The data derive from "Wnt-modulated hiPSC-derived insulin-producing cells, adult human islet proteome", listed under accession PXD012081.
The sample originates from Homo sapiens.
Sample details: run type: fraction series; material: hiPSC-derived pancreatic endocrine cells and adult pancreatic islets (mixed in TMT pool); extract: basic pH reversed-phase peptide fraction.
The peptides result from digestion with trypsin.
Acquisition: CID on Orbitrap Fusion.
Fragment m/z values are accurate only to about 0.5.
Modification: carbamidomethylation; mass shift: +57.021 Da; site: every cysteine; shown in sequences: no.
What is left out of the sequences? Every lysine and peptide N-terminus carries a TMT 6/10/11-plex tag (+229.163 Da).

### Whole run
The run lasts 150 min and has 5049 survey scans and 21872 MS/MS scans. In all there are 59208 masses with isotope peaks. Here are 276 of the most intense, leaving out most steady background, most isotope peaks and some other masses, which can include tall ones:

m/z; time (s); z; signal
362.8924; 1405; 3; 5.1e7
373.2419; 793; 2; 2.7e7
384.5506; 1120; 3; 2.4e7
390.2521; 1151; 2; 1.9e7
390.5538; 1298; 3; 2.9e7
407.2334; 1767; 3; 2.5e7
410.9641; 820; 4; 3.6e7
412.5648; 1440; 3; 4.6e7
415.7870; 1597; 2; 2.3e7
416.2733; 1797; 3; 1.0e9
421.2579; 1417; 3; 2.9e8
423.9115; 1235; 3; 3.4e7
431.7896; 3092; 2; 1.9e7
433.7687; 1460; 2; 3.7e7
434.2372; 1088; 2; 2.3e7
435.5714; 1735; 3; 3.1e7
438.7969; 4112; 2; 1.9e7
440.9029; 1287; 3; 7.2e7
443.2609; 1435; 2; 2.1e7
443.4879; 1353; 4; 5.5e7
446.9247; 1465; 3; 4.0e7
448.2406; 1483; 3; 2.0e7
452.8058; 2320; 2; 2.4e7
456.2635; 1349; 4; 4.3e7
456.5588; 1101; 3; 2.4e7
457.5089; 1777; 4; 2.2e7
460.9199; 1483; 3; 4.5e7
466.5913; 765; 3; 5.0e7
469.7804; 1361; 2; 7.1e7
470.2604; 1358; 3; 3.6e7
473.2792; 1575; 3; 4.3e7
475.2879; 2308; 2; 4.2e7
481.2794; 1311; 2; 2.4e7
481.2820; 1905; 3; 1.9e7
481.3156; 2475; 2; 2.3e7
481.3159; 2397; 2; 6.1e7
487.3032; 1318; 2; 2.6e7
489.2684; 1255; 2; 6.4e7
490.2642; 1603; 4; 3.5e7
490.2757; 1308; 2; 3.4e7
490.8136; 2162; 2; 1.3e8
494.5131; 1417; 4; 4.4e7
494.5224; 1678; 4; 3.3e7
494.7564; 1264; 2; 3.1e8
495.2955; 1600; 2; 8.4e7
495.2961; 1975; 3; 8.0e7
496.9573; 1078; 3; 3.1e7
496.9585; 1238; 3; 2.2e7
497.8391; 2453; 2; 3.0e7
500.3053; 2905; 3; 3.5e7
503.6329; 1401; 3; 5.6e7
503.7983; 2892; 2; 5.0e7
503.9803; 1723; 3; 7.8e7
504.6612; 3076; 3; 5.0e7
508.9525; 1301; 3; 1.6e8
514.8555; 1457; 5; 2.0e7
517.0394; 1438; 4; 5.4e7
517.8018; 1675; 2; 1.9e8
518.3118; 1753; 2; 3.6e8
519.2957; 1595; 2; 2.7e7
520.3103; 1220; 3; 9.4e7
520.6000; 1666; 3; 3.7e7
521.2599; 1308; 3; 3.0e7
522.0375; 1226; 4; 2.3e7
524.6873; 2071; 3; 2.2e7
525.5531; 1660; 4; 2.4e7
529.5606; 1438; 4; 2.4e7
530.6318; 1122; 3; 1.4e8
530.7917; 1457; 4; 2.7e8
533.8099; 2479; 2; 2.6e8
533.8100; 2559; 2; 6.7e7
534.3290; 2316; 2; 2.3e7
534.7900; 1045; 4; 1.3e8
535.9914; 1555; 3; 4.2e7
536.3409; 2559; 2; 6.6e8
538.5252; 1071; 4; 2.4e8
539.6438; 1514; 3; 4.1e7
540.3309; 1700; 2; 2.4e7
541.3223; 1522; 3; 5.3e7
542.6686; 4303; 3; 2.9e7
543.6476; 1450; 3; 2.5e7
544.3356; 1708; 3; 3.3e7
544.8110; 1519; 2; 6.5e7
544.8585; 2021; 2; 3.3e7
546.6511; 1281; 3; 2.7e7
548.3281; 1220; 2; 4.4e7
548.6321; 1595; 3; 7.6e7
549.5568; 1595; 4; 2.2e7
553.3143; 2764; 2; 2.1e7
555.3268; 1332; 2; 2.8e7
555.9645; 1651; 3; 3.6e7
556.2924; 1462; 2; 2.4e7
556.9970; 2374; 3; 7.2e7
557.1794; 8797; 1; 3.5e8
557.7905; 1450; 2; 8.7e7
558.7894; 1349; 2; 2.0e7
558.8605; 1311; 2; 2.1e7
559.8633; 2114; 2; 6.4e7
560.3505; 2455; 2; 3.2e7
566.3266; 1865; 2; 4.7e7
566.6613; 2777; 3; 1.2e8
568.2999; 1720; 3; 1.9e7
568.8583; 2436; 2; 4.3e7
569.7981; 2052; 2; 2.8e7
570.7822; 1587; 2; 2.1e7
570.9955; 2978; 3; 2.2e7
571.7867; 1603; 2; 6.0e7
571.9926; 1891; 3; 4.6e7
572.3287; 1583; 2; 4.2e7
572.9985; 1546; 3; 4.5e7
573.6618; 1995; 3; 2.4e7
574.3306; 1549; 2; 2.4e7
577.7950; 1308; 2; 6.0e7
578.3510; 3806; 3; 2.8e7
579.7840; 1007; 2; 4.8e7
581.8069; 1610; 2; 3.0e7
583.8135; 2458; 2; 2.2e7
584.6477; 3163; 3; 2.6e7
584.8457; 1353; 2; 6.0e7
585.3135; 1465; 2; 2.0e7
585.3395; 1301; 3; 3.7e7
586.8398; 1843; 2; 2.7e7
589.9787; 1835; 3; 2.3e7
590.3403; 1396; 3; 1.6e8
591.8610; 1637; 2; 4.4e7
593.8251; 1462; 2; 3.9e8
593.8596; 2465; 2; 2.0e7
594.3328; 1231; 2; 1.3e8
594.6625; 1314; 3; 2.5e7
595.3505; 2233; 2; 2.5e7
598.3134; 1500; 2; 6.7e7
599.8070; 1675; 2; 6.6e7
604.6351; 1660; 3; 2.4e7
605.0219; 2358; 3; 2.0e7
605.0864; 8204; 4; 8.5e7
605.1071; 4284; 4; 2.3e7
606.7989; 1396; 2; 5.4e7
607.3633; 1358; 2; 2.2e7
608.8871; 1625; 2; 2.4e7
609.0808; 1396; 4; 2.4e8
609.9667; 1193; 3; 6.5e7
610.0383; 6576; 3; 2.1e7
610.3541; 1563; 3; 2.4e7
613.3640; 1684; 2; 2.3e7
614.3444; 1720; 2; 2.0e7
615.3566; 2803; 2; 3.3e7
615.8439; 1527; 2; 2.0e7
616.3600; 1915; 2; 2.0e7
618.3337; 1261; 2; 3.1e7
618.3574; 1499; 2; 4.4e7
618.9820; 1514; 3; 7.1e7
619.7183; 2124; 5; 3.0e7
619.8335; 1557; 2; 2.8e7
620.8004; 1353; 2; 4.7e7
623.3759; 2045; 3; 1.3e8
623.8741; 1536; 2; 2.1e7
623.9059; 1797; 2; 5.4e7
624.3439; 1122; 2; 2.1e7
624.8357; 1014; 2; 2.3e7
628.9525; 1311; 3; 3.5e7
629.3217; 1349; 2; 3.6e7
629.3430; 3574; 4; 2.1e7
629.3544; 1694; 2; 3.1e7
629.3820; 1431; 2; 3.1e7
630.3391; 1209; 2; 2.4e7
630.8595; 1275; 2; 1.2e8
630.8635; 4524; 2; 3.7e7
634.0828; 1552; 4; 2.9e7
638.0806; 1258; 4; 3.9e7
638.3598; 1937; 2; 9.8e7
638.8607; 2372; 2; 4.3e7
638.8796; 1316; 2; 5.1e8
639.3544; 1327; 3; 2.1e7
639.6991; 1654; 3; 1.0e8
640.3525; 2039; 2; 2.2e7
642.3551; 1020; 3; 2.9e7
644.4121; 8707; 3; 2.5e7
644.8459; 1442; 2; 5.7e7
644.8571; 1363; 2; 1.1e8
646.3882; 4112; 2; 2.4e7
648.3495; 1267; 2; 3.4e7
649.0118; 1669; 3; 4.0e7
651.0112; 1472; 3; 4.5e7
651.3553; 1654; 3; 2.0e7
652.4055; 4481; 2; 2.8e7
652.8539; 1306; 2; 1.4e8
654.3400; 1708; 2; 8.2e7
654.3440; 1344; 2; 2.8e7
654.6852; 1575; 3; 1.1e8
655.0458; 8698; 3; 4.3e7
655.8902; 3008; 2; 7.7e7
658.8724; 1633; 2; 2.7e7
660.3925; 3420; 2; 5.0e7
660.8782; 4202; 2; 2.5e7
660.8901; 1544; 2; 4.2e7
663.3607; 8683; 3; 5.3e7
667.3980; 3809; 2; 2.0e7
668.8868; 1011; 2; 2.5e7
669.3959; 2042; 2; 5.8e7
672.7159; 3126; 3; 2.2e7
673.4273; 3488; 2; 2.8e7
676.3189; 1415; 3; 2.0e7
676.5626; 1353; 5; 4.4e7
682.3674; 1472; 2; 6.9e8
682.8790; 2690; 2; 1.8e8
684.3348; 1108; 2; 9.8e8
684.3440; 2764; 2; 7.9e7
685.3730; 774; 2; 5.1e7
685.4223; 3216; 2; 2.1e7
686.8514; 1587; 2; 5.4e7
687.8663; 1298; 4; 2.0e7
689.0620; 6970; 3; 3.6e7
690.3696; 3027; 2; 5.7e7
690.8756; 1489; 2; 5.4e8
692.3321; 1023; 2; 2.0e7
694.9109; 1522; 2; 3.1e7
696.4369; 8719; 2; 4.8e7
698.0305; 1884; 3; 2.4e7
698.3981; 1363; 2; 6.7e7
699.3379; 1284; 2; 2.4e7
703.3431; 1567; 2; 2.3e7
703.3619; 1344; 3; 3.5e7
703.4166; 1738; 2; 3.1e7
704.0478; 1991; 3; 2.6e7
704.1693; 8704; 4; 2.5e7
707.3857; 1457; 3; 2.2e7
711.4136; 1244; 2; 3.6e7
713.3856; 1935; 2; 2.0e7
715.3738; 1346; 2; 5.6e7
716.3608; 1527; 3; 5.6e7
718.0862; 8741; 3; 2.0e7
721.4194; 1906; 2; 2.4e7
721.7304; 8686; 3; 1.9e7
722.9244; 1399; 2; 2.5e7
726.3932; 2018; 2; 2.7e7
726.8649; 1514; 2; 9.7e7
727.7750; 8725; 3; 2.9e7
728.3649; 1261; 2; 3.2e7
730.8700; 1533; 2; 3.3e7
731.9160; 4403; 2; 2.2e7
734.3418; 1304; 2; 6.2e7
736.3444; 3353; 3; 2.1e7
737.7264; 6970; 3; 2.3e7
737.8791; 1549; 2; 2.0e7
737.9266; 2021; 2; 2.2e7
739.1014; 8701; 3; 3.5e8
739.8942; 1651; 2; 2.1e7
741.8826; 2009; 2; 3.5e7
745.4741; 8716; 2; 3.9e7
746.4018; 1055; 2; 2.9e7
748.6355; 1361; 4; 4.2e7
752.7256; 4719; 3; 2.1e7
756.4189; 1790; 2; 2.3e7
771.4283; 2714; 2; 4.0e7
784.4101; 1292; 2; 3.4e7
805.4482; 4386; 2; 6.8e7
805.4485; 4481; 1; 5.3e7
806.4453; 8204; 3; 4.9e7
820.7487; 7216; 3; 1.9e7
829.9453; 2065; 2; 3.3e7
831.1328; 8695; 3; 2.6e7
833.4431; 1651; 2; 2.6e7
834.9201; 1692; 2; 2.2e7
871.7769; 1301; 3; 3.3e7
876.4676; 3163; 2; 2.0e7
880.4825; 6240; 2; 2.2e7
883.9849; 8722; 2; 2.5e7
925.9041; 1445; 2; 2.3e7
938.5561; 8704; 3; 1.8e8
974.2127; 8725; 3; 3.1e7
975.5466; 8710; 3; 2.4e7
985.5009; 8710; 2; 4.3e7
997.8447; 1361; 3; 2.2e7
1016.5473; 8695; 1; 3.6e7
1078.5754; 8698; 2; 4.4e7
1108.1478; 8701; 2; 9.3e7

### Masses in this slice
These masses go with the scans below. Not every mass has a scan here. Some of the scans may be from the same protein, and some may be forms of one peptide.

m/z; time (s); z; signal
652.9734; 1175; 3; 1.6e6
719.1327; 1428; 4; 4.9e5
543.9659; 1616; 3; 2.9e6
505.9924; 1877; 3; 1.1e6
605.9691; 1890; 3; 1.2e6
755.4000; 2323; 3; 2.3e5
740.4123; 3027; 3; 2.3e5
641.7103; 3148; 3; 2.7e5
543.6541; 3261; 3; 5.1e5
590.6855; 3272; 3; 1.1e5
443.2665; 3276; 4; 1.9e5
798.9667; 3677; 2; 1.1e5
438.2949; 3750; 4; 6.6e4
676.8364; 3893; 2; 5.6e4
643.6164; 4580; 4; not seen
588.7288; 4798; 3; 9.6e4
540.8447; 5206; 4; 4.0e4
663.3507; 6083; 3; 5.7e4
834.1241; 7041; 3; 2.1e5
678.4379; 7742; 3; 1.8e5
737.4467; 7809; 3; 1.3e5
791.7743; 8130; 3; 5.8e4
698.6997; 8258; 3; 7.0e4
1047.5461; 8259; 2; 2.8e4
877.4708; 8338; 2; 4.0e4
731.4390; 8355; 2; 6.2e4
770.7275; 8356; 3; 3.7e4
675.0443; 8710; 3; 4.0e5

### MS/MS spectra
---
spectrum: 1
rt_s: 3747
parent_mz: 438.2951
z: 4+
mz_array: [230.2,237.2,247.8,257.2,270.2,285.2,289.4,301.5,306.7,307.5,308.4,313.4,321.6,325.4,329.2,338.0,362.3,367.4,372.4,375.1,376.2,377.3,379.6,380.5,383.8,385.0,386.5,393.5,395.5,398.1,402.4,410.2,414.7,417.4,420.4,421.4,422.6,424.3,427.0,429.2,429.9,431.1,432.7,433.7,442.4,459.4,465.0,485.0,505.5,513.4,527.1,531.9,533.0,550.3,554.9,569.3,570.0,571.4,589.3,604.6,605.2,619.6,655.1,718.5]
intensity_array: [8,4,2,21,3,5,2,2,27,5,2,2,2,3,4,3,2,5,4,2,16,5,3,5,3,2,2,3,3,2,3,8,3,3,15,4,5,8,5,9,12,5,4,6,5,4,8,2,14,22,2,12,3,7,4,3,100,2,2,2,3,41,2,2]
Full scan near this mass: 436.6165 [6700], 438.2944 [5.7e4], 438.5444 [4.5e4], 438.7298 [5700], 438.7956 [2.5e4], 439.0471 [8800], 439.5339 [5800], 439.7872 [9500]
Marked peaks: 376.2 y1 +K; 513.4 y2 +H; 257.2 y2(2+); 306.7 y3(2+) +V; 329.2 b1 +V; 442.4 b2 +I; 505.5 b5(2+) +PLK; 570.0 b6(2+) +E; 619.6 b7(2+) +V; 424.3 b2-H2O; 377.3 y1 13C
Plausible peptides:
- VIPLKEVHK [99%]
Protein: Pleckstrin homology domain-containing family A member 1 (PLEKHA1, Q9HB21)

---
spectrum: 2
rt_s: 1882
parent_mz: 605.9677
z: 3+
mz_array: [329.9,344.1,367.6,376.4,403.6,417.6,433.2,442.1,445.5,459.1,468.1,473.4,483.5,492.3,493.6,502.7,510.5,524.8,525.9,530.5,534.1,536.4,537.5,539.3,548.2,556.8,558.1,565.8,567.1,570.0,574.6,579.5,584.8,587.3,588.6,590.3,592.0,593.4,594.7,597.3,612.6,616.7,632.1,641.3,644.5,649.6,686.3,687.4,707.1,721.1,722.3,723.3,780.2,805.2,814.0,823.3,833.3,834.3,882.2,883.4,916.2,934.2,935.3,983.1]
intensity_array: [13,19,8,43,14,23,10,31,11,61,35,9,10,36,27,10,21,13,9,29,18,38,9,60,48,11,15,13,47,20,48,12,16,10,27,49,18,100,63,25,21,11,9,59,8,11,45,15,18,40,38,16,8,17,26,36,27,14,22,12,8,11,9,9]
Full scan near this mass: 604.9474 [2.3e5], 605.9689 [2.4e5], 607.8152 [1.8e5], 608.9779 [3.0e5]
Marked peaks: 376.4 y1 +K; 536.4 y2 +C; 593.4 y3 +G; 442.1 y5(2+) +CE; 492.3 y6(2+) +T; 565.8 y7(2+) +F; 530.5 b2 +HY; 587.3 b3 +G; 686.3 b4 +V; 417.6 b5(2+) +F; 468.1 b6(2+) +T; 548.2 b7(2+) +C; 612.6 b8(2+) +E; 721.1 b10(2+) +GC; 537.5 y2 13C; 687.4 b4 13C
Plausible peptides:
- HYGVFTCEGCK [99%]
Protein: Nuclear receptor subfamily 2 group F member 6 (NR2F6, P10588)

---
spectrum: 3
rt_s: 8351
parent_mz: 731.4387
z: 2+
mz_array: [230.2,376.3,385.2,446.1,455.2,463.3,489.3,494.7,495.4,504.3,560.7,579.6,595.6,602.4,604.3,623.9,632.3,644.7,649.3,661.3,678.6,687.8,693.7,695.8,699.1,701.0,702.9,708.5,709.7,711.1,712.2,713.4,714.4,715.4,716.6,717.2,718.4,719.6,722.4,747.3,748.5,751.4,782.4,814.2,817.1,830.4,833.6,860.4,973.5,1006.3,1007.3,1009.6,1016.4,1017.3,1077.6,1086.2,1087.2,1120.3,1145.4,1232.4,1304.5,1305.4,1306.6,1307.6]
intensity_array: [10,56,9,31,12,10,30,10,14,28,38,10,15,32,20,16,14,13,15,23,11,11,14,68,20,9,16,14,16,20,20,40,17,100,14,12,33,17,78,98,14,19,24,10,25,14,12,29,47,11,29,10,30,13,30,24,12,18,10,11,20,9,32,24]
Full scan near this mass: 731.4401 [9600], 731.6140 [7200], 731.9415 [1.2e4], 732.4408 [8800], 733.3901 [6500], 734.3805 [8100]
Marked peaks: 376.3 y1 +K; 489.3 y2 +L; 602.4 y3 +L; 715.4 y4 +I; 830.4 y5 +D; 446.1 b2 +SE; 632.3 b3 +W; 747.3 b4 +D; 860.4 b5 +I; 973.5 b6 +L; 604.3 a3; 722.4 p-H2O(2+); 716.6 y4 13C; 748.5 b4 13C
Plausible peptides:
- SEWDILLK [99%]
Protein: S-adenosylmethionine decarboxylase proenzyme (AMD1, P17707)

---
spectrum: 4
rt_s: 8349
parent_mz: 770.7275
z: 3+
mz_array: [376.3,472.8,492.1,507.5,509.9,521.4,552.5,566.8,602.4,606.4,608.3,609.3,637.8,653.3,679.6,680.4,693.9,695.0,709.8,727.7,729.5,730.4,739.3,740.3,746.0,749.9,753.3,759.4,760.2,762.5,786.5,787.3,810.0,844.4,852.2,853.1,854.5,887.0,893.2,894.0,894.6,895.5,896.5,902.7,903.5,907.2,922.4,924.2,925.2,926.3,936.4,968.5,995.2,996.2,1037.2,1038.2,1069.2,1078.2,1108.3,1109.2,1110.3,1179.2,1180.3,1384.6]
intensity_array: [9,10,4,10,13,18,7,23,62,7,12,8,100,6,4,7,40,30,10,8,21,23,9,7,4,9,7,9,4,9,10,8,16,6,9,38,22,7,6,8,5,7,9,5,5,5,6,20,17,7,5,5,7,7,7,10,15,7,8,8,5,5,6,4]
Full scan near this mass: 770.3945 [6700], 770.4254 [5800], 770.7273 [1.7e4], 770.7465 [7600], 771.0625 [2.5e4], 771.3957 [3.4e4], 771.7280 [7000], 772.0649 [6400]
Marked peaks: 521.4 y4; 608.3 y5 +S; 739.3 y6 +M; 853.1 y7 +N; 1108.3 y10 +ALA; 509.9 b6(2+); 637.8 b9(2+) +LAA; 693.9 b10(2+) +L; 729.5 b11(2+) +A; 786.5 b12(2+) +N; 852.2 b13(2+) +M; 895.5 b14(2+) +S; 995.2 b16(2+) +AQ
Plausible peptides:
- YLHTNCLAALANMSAQFR [99%]
Protein: Dymeclin (DYM, Q7RTS9)

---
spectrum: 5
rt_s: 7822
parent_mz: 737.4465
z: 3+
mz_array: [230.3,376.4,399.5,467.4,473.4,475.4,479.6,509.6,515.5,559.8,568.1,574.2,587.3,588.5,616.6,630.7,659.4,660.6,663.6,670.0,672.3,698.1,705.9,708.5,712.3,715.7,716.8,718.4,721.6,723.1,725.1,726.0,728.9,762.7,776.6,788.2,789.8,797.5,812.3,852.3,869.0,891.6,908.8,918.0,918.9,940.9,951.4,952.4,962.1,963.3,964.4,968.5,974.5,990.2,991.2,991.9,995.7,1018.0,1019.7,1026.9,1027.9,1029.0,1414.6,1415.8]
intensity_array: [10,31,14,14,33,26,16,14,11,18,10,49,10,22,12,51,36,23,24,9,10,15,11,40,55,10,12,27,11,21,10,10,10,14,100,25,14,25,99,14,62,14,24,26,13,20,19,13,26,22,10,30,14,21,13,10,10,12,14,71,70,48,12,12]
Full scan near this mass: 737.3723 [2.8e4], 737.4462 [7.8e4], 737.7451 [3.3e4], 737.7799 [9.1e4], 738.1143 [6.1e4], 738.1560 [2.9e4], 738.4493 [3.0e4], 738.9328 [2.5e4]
Marked peaks: 376.4 y1 +K; 475.4 y2 +V; 588.5 y3 +L; 659.4 y4 +A; 940.9 y12(2+); 509.6 b5(2+); 574.2 b6(2+) +E; 630.7 b7(2+) +L; 712.3 b8(2+) +Y; 812.3 b10(2+) +EA; 918.0 b12(2+) +LV
Plausible peptides:
- TVTEKELYEALVK [99%]
Protein: 2-hydroxyacylsphingosine 1-beta-galactosyltransferase (UGT8, Q16880)

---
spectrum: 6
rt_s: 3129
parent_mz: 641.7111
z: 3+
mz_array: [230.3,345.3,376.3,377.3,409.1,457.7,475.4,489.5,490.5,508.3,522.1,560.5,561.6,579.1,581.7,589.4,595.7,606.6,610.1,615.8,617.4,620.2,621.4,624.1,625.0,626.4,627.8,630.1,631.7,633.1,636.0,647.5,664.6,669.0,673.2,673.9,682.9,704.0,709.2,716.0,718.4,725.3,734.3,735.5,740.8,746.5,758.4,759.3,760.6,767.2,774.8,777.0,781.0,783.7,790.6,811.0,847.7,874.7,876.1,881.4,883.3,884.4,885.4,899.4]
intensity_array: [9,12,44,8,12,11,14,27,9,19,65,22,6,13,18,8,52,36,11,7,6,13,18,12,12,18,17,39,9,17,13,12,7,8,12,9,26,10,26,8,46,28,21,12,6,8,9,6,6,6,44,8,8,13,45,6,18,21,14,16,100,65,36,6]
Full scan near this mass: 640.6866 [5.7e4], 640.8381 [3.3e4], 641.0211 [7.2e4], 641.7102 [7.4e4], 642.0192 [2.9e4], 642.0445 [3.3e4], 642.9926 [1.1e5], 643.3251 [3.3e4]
Marked peaks: 376.3 y1 +K; 489.5 y2 +L; 560.5 y3 +A; 647.5 y4 +S; 734.3 y5 +S; 345.3 b1 +D; 409.1 b4(2+) +KGG; 522.1 b6(2+) +PE; 595.7 b7(2+) +F; 774.8 b11(2+); 630.1 b8-H2O(2+); 636.0 p-H2O(3+); 377.3 y1 13C; 490.5 y2 13C; 561.6 y3 13C; 735.5 y5 13C
Plausible peptides:
- DKGGPEFSSALK [99%]
Protein: Protein AATF (AATF, Q9NY61)

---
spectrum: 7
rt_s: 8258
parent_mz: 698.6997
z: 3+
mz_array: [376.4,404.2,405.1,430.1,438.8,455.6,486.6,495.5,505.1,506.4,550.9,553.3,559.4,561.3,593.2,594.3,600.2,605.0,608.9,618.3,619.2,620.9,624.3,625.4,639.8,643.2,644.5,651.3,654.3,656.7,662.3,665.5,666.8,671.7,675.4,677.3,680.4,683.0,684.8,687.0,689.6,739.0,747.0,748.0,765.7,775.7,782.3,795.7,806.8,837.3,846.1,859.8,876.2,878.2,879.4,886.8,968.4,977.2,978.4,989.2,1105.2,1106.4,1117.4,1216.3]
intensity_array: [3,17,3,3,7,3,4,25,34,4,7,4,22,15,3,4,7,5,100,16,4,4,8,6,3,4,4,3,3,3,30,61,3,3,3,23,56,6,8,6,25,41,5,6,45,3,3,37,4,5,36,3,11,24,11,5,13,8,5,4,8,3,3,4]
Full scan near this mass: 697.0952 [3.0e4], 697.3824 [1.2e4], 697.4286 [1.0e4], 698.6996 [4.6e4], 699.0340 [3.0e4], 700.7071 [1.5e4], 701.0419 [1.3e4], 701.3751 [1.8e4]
Marked peaks: 404.2 y3 +NDR; 505.1 y4 +T; 618.3 y5 +I; 878.2 y7 +IF; 977.2 y8 +V; 553.3 y9(2+) +Q; 876.2 b6; 989.2 b7 +L; 1117.4 b8 +Q; 559.4 b8(2+); 608.9 b9(2+) +V; 665.5 b10(2+) +I; 739.0 b11(2+) +F; 795.7 b12(2+) +I; 846.1 b13(2+) +T; 430.1 b2-H2O; 405.1 y3 13C; 619.2 y5 13C; 879.4 y7 13C; 978.4 y8 13C
Plausible peptides:
- MSADNQLQVIFITNDR [99%]
Protein: Exosome complex exonuclease RRP44 (DIS3, Q9Y2L1)

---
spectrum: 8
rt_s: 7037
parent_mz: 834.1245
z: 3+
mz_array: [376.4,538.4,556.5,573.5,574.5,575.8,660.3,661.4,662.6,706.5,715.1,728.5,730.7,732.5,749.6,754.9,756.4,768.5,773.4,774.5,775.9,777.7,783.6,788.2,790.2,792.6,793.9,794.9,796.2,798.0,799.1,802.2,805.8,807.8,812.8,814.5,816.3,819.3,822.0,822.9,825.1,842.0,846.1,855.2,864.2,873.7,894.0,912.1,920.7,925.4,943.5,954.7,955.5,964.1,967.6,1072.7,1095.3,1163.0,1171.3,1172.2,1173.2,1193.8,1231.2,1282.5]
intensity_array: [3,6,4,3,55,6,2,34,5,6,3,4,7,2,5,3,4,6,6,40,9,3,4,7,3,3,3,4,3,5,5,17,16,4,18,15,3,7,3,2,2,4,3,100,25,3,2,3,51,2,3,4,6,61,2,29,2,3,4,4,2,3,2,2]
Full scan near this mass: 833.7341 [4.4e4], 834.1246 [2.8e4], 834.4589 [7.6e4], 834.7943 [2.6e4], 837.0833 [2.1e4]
Marked peaks: 376.4 y1 +K; 574.5 y3 +PT; 661.4 y4 +S; 774.5 y5 +L; 873.7 y6 +V; 715.1 y11(2+); 728.5 b4; 864.2 b13(2+); 920.7 b14(2+) +L; 964.1 b15(2+) +S; 556.5 y3-H2O; 805.8 b12-H2O(2+); 855.2 b13-H2O(2+); 814.5 b12(2+) or a5; 1072.7 b7 or y8-NH3; 662.6 y4 13C
Plausible peptides:
- QEQINTEPLEDTVLSPTK [99%]
Protein: DNA-directed RNA polymerase I subunit RPA34 (POLR1G, O15446)

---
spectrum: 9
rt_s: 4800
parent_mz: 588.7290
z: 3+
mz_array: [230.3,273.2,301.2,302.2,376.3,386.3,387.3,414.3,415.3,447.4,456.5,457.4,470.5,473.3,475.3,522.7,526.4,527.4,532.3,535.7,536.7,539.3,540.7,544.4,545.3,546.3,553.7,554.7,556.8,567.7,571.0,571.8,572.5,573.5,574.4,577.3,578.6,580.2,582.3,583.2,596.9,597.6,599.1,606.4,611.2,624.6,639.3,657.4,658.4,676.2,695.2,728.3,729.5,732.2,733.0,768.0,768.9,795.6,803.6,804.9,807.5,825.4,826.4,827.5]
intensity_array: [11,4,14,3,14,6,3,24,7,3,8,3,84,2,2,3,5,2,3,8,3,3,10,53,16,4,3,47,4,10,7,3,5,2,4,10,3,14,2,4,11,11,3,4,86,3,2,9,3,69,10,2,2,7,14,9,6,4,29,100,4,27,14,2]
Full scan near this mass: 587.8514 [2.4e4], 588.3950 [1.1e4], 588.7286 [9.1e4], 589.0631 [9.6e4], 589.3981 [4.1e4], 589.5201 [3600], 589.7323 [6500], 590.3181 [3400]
Marked peaks: 376.3 y1 +K; 447.4 y2 +A; 544.4 y3 +P; 657.4 y4 +L; 676.2 y9(2+); 733.0 y10(2+) +L; 301.2 b1 +A; 414.3 b2 +L; 470.5 b5(2+) +PAK; 554.7 b7(2+) +PA; 611.2 b8(2+) +L; 695.2 b10(2+) +PA; 386.3 a2; 415.3 b2 13C; 545.3 y3 13C; 658.4 y4 13C
Plausible peptides:
- ALPAKPALPAK [99%]
Protein: 182 kDa tankyrase-1-binding protein (TNKS1BP1, Q9C0C2)

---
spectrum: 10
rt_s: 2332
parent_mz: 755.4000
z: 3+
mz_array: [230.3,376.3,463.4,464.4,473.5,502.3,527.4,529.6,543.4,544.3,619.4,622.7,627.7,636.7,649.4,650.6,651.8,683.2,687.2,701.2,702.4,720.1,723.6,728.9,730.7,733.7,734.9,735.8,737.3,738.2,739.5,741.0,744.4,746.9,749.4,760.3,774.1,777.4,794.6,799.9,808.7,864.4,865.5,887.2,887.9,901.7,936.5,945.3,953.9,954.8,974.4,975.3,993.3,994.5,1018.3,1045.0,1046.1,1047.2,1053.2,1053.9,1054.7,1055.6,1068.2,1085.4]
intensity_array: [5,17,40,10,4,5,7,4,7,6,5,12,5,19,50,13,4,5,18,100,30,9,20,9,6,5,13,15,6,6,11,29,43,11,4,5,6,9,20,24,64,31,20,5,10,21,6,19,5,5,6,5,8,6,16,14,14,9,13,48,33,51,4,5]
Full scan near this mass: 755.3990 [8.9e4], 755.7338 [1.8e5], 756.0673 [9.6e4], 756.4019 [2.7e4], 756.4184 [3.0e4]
Marked peaks: 376.3 y1 +K; 463.4 y2 +S; 649.4 y3 +W; 777.4 y4 +Q; 864.4 y5 +S; 543.4 b9(2+); 636.7 b10(2+) +W; 701.2 b11(2+) +E; 744.4 b12(2+) +S; 808.7 b13(2+) +Q; 901.7 b14(2+) +W; 945.3 b15(2+) +S; 739.5 y11-H2O(2+); 527.4 b3-NH3; 650.6 y3 13C; 865.5 y5 13C
Plausible peptides:
- SARPQTGGTWESQWSK [99%]
Protein: Armadillo repeat-containing protein 10 (ARMC10, Q8N2F6)

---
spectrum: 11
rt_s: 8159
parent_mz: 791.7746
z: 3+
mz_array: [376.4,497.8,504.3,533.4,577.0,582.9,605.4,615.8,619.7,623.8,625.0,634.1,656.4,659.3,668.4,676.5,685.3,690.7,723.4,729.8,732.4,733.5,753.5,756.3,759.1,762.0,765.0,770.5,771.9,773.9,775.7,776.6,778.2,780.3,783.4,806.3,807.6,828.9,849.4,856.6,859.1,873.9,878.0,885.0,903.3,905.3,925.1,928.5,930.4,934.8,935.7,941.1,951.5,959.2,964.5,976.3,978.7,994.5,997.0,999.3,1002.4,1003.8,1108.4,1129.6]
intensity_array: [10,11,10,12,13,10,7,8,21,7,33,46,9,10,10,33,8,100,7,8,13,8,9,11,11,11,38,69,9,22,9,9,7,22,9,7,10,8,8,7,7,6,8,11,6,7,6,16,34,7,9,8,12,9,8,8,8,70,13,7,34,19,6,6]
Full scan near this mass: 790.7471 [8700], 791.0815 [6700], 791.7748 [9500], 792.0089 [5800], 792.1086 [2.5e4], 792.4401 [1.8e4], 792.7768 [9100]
Marked peaks: 376.4 y1 +K; 504.3 y2 +Q; 994.5 y6; 497.8 y6(2+); 723.4 y10(2+); 934.8 y14(2+); 928.5 b6; 533.4 b7(2+) +H; 577.0 b8(2+) +S; 634.1 b9(2+) +N; 690.7 b10(2+) +I; 935.7 b14(2+); 625.0 b9-H2O(2+); 732.4 b4 or y4-H2O
Plausible peptides:
- YLILPVHSNIPM[Oxidation]MDQK [50%]
- YLILPVHSNIPMM[Oxidation]DQK [45%]
Protein: ATP-dependent RNA helicase DHX30 (DHX30, Q7L2E3)

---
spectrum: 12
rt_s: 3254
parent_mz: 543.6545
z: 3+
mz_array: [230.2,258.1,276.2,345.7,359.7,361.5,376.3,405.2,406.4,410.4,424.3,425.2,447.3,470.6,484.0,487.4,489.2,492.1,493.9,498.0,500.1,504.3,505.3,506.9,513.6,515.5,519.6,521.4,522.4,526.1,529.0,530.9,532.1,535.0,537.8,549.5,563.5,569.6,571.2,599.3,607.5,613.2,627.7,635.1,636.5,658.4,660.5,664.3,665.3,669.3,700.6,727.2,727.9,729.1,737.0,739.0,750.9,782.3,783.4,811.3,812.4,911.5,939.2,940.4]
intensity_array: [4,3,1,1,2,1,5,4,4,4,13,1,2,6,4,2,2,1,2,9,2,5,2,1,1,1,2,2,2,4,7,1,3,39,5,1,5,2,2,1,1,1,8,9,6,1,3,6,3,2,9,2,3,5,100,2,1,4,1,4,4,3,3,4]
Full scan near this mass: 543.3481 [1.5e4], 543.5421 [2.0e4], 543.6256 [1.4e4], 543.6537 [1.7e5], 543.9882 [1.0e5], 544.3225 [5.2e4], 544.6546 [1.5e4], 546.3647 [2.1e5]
Marked peaks: 376.3 y1 +K; 504.3 y2 +Q; 782.3 y4 +FM; 911.5 y5 +E; 424.3 b3(2+) +MKE; 498.0 b4(2+) +F; 563.5 b5(2+) +M; 627.7 b6(2+) +Q; 700.6 b2-H2O; 635.1 y6(2+) or y3; 505.3 y2 13C; 783.4 y4 13C
Plausible peptides:
- MKEFMQK [99%]
Protein: Calretinin (CALB2, P22676)

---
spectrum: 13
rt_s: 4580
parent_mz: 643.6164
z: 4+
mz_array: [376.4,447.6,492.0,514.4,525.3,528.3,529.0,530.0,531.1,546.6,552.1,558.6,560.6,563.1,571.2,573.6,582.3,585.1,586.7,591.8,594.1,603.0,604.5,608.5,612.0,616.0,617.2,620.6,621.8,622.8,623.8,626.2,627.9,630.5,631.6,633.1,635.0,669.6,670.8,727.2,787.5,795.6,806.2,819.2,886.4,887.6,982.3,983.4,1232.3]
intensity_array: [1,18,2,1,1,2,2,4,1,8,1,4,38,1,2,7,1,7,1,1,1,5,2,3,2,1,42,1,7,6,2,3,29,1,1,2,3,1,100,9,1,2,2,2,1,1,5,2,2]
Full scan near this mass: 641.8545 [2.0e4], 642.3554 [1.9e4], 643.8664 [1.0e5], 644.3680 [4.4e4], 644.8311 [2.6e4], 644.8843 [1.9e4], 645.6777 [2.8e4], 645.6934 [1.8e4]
Marked peaks: 530.0 y5(2+); 573.6 y6(2+) +S; 670.8 y8(2+) +PP; 447.6 y8(3+); 727.2 y9(2+) +L; 492.0 b6(2+); 560.6 b7(2+) +H; 617.2 b8(2+) +L
Plausible peptides:
- M[Oxidation]LNTNYHLPPSPKPMK [99%]
Protein: ATP synthase F(0) complex subunit 8 (MT-ATP8, P03928)

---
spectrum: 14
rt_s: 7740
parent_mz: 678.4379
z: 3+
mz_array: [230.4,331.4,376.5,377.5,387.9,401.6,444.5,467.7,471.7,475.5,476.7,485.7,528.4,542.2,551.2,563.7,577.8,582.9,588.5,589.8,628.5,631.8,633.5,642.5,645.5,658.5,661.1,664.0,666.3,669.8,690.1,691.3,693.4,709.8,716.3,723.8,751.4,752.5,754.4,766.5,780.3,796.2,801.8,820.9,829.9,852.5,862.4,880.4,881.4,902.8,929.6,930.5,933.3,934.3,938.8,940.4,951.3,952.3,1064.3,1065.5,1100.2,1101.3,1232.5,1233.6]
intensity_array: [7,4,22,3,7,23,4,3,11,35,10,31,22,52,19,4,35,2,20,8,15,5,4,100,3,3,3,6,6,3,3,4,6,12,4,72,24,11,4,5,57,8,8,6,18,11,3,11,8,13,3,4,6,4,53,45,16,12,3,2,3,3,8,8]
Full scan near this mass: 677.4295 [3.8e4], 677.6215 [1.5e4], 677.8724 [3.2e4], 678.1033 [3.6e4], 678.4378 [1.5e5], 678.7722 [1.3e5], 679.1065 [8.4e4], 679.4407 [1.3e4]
Marked peaks: 475.5 y2 +VK; 588.5 y3 +I; 751.4 y4 +Y; 880.4 y5 +E; 852.5 y11(2+); 331.4 b1 +T; 444.5 b2 +L; 801.8 b3 +K; 401.6 b3(2+); 485.7 b5(2+) +PA; 542.2 b6(2+) +I; 577.8 b7(2+) +A; 723.8 b9(2+) +EY; 780.3 b10(2+) +I; 829.9 b11(2+) +V; 376.5 y1 or y4(2+); 476.7 y2 13C; 752.5 y4 13C; 881.4 y5 13C
Plausible peptides:
- TLKPAIAEYIVK [99%]
Protein: Histone-lysine N-methyltransferase SUV39H2 (SUV39H2, Q9H5I1)

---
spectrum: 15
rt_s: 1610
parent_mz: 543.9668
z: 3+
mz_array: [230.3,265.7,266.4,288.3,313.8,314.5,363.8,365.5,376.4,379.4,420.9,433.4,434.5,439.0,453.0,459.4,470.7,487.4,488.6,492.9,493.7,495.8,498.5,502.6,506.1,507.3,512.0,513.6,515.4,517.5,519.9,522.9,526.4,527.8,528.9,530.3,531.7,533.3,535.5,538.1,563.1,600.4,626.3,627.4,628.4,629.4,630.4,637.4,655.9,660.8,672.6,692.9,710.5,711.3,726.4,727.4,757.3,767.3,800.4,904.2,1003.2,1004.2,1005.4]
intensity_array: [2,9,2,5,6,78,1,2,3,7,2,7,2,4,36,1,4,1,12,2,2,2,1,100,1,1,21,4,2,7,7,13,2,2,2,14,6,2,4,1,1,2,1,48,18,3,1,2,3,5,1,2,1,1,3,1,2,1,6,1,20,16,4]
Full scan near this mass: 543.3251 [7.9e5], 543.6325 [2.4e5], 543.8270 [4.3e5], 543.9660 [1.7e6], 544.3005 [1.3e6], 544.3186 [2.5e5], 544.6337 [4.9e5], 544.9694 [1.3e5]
Marked peaks: 376.4 y1 +K; 433.4 y2 +G; 530.3 y3 +P; 265.7 y3(2+); 627.4 y4 +P; 314.5 y4(2+); 726.4 y5 +V; 379.4 b5(2+); 453.0 b6(2+) +F; 1003.2 b7 +V; 502.6 b7(2+); 434.5 y2 13C; 628.4 y4 13C; 727.4 y5 13C
Plausible peptides:
- M[Oxidation]EGGHFVPPGK [99%]
Protein: 182 kDa tankyrase-1-binding protein (TNKS1BP1, Q9C0C2)

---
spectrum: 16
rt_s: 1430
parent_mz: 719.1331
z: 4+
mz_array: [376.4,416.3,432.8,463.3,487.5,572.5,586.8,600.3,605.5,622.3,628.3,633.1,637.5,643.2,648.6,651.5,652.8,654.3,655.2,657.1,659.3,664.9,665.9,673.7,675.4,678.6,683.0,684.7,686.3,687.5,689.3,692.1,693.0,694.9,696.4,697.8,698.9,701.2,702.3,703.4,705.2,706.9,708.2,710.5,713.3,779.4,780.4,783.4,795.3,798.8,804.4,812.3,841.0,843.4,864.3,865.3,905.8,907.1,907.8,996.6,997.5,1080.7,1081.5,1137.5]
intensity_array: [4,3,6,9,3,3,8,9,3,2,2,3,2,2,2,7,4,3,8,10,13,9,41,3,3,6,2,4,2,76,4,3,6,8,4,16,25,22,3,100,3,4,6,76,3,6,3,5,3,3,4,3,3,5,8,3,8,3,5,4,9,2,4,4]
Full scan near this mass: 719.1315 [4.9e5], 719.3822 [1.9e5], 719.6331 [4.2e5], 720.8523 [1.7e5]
Marked peaks: 376.4 y1 +K; 463.3 y2 +S; 600.3 y3 +H; 713.3 y4 +L; 659.3 y9(2+); 416.3 b2 +AD; 779.4 b10(2+)
Plausible peptides:
- ADAEKAQEQQQQM[Oxidation]AELHSK [90%]
Protein: Ribosome-binding protein 1 (RRBP1, Q9P2E9)

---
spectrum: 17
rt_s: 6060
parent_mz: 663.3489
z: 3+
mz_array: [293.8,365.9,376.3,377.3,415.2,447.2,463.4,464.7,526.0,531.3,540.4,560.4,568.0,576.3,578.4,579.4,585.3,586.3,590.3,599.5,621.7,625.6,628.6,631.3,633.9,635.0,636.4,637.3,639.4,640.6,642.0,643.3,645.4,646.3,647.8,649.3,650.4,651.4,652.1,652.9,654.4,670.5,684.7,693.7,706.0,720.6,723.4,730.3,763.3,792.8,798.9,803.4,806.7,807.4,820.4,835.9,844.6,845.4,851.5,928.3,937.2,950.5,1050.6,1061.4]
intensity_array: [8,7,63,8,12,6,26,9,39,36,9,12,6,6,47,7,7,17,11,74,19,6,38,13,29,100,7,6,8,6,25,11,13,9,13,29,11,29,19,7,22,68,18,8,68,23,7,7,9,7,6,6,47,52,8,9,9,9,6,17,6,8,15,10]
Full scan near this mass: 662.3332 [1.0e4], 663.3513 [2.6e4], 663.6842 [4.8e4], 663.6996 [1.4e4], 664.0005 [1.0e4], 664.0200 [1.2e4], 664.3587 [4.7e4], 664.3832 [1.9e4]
Marked peaks: 376.3 y1 +K; 463.4 y2 +S; 578.4 y3 +D; 649.3 y4 +A; 851.5 y14(2+); 531.3 b3 +GED; 1050.6 b8; 526.0 b8(2+); 599.5 b9(2+) +F; 635.0 b10(2+) +A; 670.5 b11(2+) +A; 706.0 b12(2+) +A; 763.3 b13(2+) +D; 806.7 b14(2+) +S; 560.4 y3-H2O; 590.3 b9-H2O(2+); 720.6 y5 or y12-H2O(2+); 377.3 y1 13C; 579.4 y3 13C; 650.4 y4 13C
Plausible peptides:
- GEDPPPDIFAAADSK [99%]
Protein: AT-rich interactive domain-containing protein 1A (ARID1A, O14497)

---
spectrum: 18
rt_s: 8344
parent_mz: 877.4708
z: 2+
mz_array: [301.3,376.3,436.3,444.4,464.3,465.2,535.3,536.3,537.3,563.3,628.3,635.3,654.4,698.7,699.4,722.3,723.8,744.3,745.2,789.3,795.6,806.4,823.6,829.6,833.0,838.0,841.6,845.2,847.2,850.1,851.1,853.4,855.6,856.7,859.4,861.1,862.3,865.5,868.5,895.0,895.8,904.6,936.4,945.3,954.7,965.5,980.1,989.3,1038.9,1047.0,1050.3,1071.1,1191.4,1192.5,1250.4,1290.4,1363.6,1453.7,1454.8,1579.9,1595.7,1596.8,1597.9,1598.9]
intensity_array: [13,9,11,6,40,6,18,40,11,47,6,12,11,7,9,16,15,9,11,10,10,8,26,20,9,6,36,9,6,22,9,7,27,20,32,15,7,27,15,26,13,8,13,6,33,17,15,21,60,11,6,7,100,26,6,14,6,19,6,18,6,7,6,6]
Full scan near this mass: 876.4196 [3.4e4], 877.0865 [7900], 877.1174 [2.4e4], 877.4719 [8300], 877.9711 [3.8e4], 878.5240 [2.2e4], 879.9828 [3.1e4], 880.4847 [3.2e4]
Marked peaks: 965.5 y8; 1453.7 y12; 301.3 b1 +A; 464.3 b2 +Y; 563.3 b3 +V; 936.4 b6 +PEF; 1579.9 b12; 436.3 a2; 535.3 a3; 868.5 p-H2O(2+); 465.2 b2 13C; 1454.8 y12 13C
Plausible peptides:
- AYVPEFNSLLTDR [99%]
Protein: 2-hydroxyacylsphingosine 1-beta-galactosyltransferase (UGT8, Q16880)

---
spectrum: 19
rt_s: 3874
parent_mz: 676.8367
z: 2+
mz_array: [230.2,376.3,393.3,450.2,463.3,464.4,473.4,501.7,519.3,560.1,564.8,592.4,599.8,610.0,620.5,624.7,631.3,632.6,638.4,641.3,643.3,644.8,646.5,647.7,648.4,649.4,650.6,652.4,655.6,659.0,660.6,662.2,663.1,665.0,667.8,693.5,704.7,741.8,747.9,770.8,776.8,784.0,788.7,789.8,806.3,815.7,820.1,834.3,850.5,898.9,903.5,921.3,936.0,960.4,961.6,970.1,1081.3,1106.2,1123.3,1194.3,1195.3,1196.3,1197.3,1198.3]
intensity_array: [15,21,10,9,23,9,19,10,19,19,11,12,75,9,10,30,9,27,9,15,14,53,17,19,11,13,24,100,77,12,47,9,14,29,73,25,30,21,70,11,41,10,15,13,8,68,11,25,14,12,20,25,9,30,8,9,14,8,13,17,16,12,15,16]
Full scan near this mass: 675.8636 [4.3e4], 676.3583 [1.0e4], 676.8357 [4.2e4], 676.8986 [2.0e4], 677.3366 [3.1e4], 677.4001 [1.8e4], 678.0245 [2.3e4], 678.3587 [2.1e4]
Marked peaks: 519.3 y4; 648.4 y5 +E; 592.4 b3 +AMC; 834.3 b5 +IE; 921.3 y7 or b6; 667.8 p-H2O(2+)
Plausible peptides:
- AMCIESWAR [90%]
Protein: GPI ethanolamine phosphate transferase 3, catalytic subunit (PIGO, Q8TEQ8)

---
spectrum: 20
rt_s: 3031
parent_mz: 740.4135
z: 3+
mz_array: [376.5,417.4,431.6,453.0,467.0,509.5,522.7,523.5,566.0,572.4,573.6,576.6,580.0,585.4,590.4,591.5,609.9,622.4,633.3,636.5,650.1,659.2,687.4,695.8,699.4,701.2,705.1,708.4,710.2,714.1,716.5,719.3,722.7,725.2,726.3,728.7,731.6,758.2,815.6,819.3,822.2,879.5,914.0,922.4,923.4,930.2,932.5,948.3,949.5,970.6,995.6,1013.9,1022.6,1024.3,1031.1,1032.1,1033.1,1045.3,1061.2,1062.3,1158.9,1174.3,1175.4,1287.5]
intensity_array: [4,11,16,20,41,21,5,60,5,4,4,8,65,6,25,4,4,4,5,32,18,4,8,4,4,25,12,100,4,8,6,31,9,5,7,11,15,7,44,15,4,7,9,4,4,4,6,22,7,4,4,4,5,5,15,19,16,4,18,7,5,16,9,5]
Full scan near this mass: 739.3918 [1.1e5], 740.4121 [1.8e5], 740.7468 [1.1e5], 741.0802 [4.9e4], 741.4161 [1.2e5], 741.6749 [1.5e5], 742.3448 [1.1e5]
Marked peaks: 705.1 y6; 819.3 y7 +N; 948.3 y8 +E; 1061.2 y9 +I; 1174.3 y10 +L; 1287.5 y11 +I; 431.6 b3(2+) +KNC; 932.5 b4 +A; 467.0 b4(2+); 1045.3 b5 +I; 523.5 b5(2+); 580.0 b6(2+) +L; 636.5 b7(2+) +I; 815.6 b10(2+) +END; 879.5 b11(2+) +Q; 930.2 y8-H2O; 914.0 b12-H2O(2+); 701.2 b2 or b8(2+); 1062.3 y9 13C; 1175.4 y10 13C
Plausible peptides:
- KNCAILIENDQSISR [99%]
Protein: Nibrin (NBN, O60934)

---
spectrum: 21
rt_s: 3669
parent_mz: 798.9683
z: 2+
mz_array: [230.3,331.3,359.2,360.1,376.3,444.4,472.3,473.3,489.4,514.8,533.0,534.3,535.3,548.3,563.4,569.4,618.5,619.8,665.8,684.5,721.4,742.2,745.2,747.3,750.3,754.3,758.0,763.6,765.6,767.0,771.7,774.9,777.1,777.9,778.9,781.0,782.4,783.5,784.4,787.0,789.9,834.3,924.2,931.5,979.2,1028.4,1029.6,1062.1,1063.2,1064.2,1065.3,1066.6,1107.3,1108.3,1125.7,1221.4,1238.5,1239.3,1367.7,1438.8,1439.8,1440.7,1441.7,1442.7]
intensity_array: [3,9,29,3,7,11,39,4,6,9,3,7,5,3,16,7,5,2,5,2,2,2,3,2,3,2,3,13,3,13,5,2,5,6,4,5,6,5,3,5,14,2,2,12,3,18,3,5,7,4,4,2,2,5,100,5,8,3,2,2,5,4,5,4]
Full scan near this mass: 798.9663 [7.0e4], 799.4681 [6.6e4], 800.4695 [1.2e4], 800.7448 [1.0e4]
Marked peaks: 376.3 y1 +K; 489.4 y2 +I; 618.5 y3 +E; 931.5 y6 +PSE; 514.8 y7(2+) +P; 1125.7 y8 +P; 563.4 y8(2+); 359.2 b1 +E; 472.3 b2 +L; 569.4 b3 +P; 763.6 b5 +PP; 331.3 a1; 444.4 a2; 789.9 p-H2O(2+); 360.1 b1 13C; 473.3 b2 13C
Plausible peptides:
- ELPPPSEEIK [99%]
Protein: THO complex subunit 1 (THOC1, Q96FV9)

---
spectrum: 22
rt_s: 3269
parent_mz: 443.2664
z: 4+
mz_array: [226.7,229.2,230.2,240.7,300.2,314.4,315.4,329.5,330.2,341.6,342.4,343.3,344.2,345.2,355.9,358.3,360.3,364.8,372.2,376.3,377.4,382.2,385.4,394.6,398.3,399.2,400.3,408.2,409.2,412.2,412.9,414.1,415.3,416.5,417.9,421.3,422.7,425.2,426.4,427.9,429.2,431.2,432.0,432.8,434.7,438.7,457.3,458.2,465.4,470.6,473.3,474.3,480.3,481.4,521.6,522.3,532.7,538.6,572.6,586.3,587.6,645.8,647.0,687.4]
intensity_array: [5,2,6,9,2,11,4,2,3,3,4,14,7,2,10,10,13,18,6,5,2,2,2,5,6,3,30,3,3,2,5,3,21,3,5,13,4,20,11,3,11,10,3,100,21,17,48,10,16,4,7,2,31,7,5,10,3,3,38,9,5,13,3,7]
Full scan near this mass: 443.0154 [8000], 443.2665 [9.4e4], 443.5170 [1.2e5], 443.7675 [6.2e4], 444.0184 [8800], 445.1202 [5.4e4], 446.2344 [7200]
Marked peaks: 360.3 y3 +ANR; 457.3 y4 +P; 465.4 y6(2+) +KD; 522.3 y7(2+) +I; 572.6 y8(2+) +T; 645.8 y9(2+) +F; 431.2 y9(3+); 343.3 b1 +L; 480.3 b2 +H; 240.7 b2(2+); 314.4 b3(2+) +F; 364.8 b4(2+) +T; 421.3 b5(2+) +I; 400.3 b6(3+) +K; 458.2 y4 13C; 481.4 b2 13C
Plausible peptides:
- LHFTIKDPANR [99%]
Protein: Lysosomal alpha-glucosidase (GAA, P10253)

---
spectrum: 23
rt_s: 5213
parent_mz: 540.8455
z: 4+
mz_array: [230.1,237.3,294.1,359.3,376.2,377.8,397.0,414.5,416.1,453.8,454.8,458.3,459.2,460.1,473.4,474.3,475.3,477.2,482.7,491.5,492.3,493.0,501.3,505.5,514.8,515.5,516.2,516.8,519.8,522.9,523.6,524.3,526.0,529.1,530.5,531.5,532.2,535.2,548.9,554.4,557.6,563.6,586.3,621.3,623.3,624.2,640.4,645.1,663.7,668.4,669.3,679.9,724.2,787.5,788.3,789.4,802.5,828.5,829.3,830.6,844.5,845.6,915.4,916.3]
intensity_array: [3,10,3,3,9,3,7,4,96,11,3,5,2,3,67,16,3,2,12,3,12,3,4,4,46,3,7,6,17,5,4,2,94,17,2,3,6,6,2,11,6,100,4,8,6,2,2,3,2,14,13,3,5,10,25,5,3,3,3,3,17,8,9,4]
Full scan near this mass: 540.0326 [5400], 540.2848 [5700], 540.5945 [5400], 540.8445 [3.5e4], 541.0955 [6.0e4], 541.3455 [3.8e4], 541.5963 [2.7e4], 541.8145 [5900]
Marked peaks: 376.2 y1 +K; 473.4 y2 +P; 237.3 y2(2+); 586.3 y3 +L; 802.5 y5 +SE; 915.4 y6 +L; 458.3 y6(2+); 787.5 y9(2+) +KWD; 453.8 b5(3+); 482.7 b6(3+) +S; 788.3 b7(2+) +E; 526.0 b7(3+); 844.5 b8(2+) +L; 563.6 b8(3+); 474.3 y2 13C; 916.3 y6 13C
Plausible peptides:
- KKWDLSELPK [99%]
Protein: Probable ATP-dependent RNA helicase DDX17 (DDX17, Q92841)

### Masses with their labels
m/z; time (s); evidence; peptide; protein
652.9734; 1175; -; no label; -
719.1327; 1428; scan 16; ADAEKAQEQQQQM[Oxidation]AELHSK; RRBP1
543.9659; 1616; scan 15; M[Oxidation]EGGHFVPPGK; TNKS1BP1
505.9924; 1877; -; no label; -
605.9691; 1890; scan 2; HYGVFTCEGCK; NR2F6
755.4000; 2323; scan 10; SARPQTGGTWESQWSK; ARMC10
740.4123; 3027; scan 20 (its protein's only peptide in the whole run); KNCAILIENDQSISR; NBN (rests on one peptide)
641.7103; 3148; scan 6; DKGGPEFSSALK; AATF
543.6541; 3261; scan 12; MKEFMQK; CALB2
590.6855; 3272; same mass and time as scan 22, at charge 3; LHFTIKDPANR; GAA
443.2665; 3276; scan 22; LHFTIKDPANR; GAA
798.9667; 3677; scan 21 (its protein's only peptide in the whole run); ELPPPSEEIK; THOC1 (rests on one peptide)
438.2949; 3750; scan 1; VIPLKEVHK; PLEKHA1
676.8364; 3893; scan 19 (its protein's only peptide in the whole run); AMCIESWAR; PIGO (rests on one peptide)
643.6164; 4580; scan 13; M[Oxidation]LNTNYHLPPSPKPMK; MT-ATP8
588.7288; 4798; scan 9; ALPAKPALPAK; TNKS1BP1
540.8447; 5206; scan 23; KKWDLSELPK; DDX17
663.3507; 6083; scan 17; GEDPPPDIFAAADSK; ARID1A
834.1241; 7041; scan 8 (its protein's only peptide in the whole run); QEQINTEPLEDTVLSPTK; POLR1G (rests on one peptide)
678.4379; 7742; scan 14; TLKPAIAEYIVK; SUV39H2
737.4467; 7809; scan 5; TVTEKELYEALVK; UGT8
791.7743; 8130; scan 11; YLILPVHSNIPM[Oxidation]MDQK (site uncertain); DHX30
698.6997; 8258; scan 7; MSADNQLQVIFITNDR; DIS3
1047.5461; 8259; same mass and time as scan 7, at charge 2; MSADNQLQVIFITNDR; DIS3
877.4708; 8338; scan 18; AYVPEFNSLLTDR; UGT8
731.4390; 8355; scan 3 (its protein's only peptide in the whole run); SEWDILLK; AMD1 (rests on one peptide)
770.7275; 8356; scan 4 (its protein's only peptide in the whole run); YLHTNCLAALANMSAQFR; DYM (rests on one peptide)
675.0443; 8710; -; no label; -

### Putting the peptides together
- Scans 5 and 18: 2 peptides of 2-hydroxyacylsphingosine 1-beta-galactosyltransferase (UGT8, Q16880). These scans cover residues 175-187 and 403-415 of its 541 residues.
- Scans 9 and 15: 2 peptides of 182 kDa tankyrase-1-binding protein (TNKS1BP1, Q9C0C2). These scans cover residues 46-56 and 1143-1153 of its 1729 residues.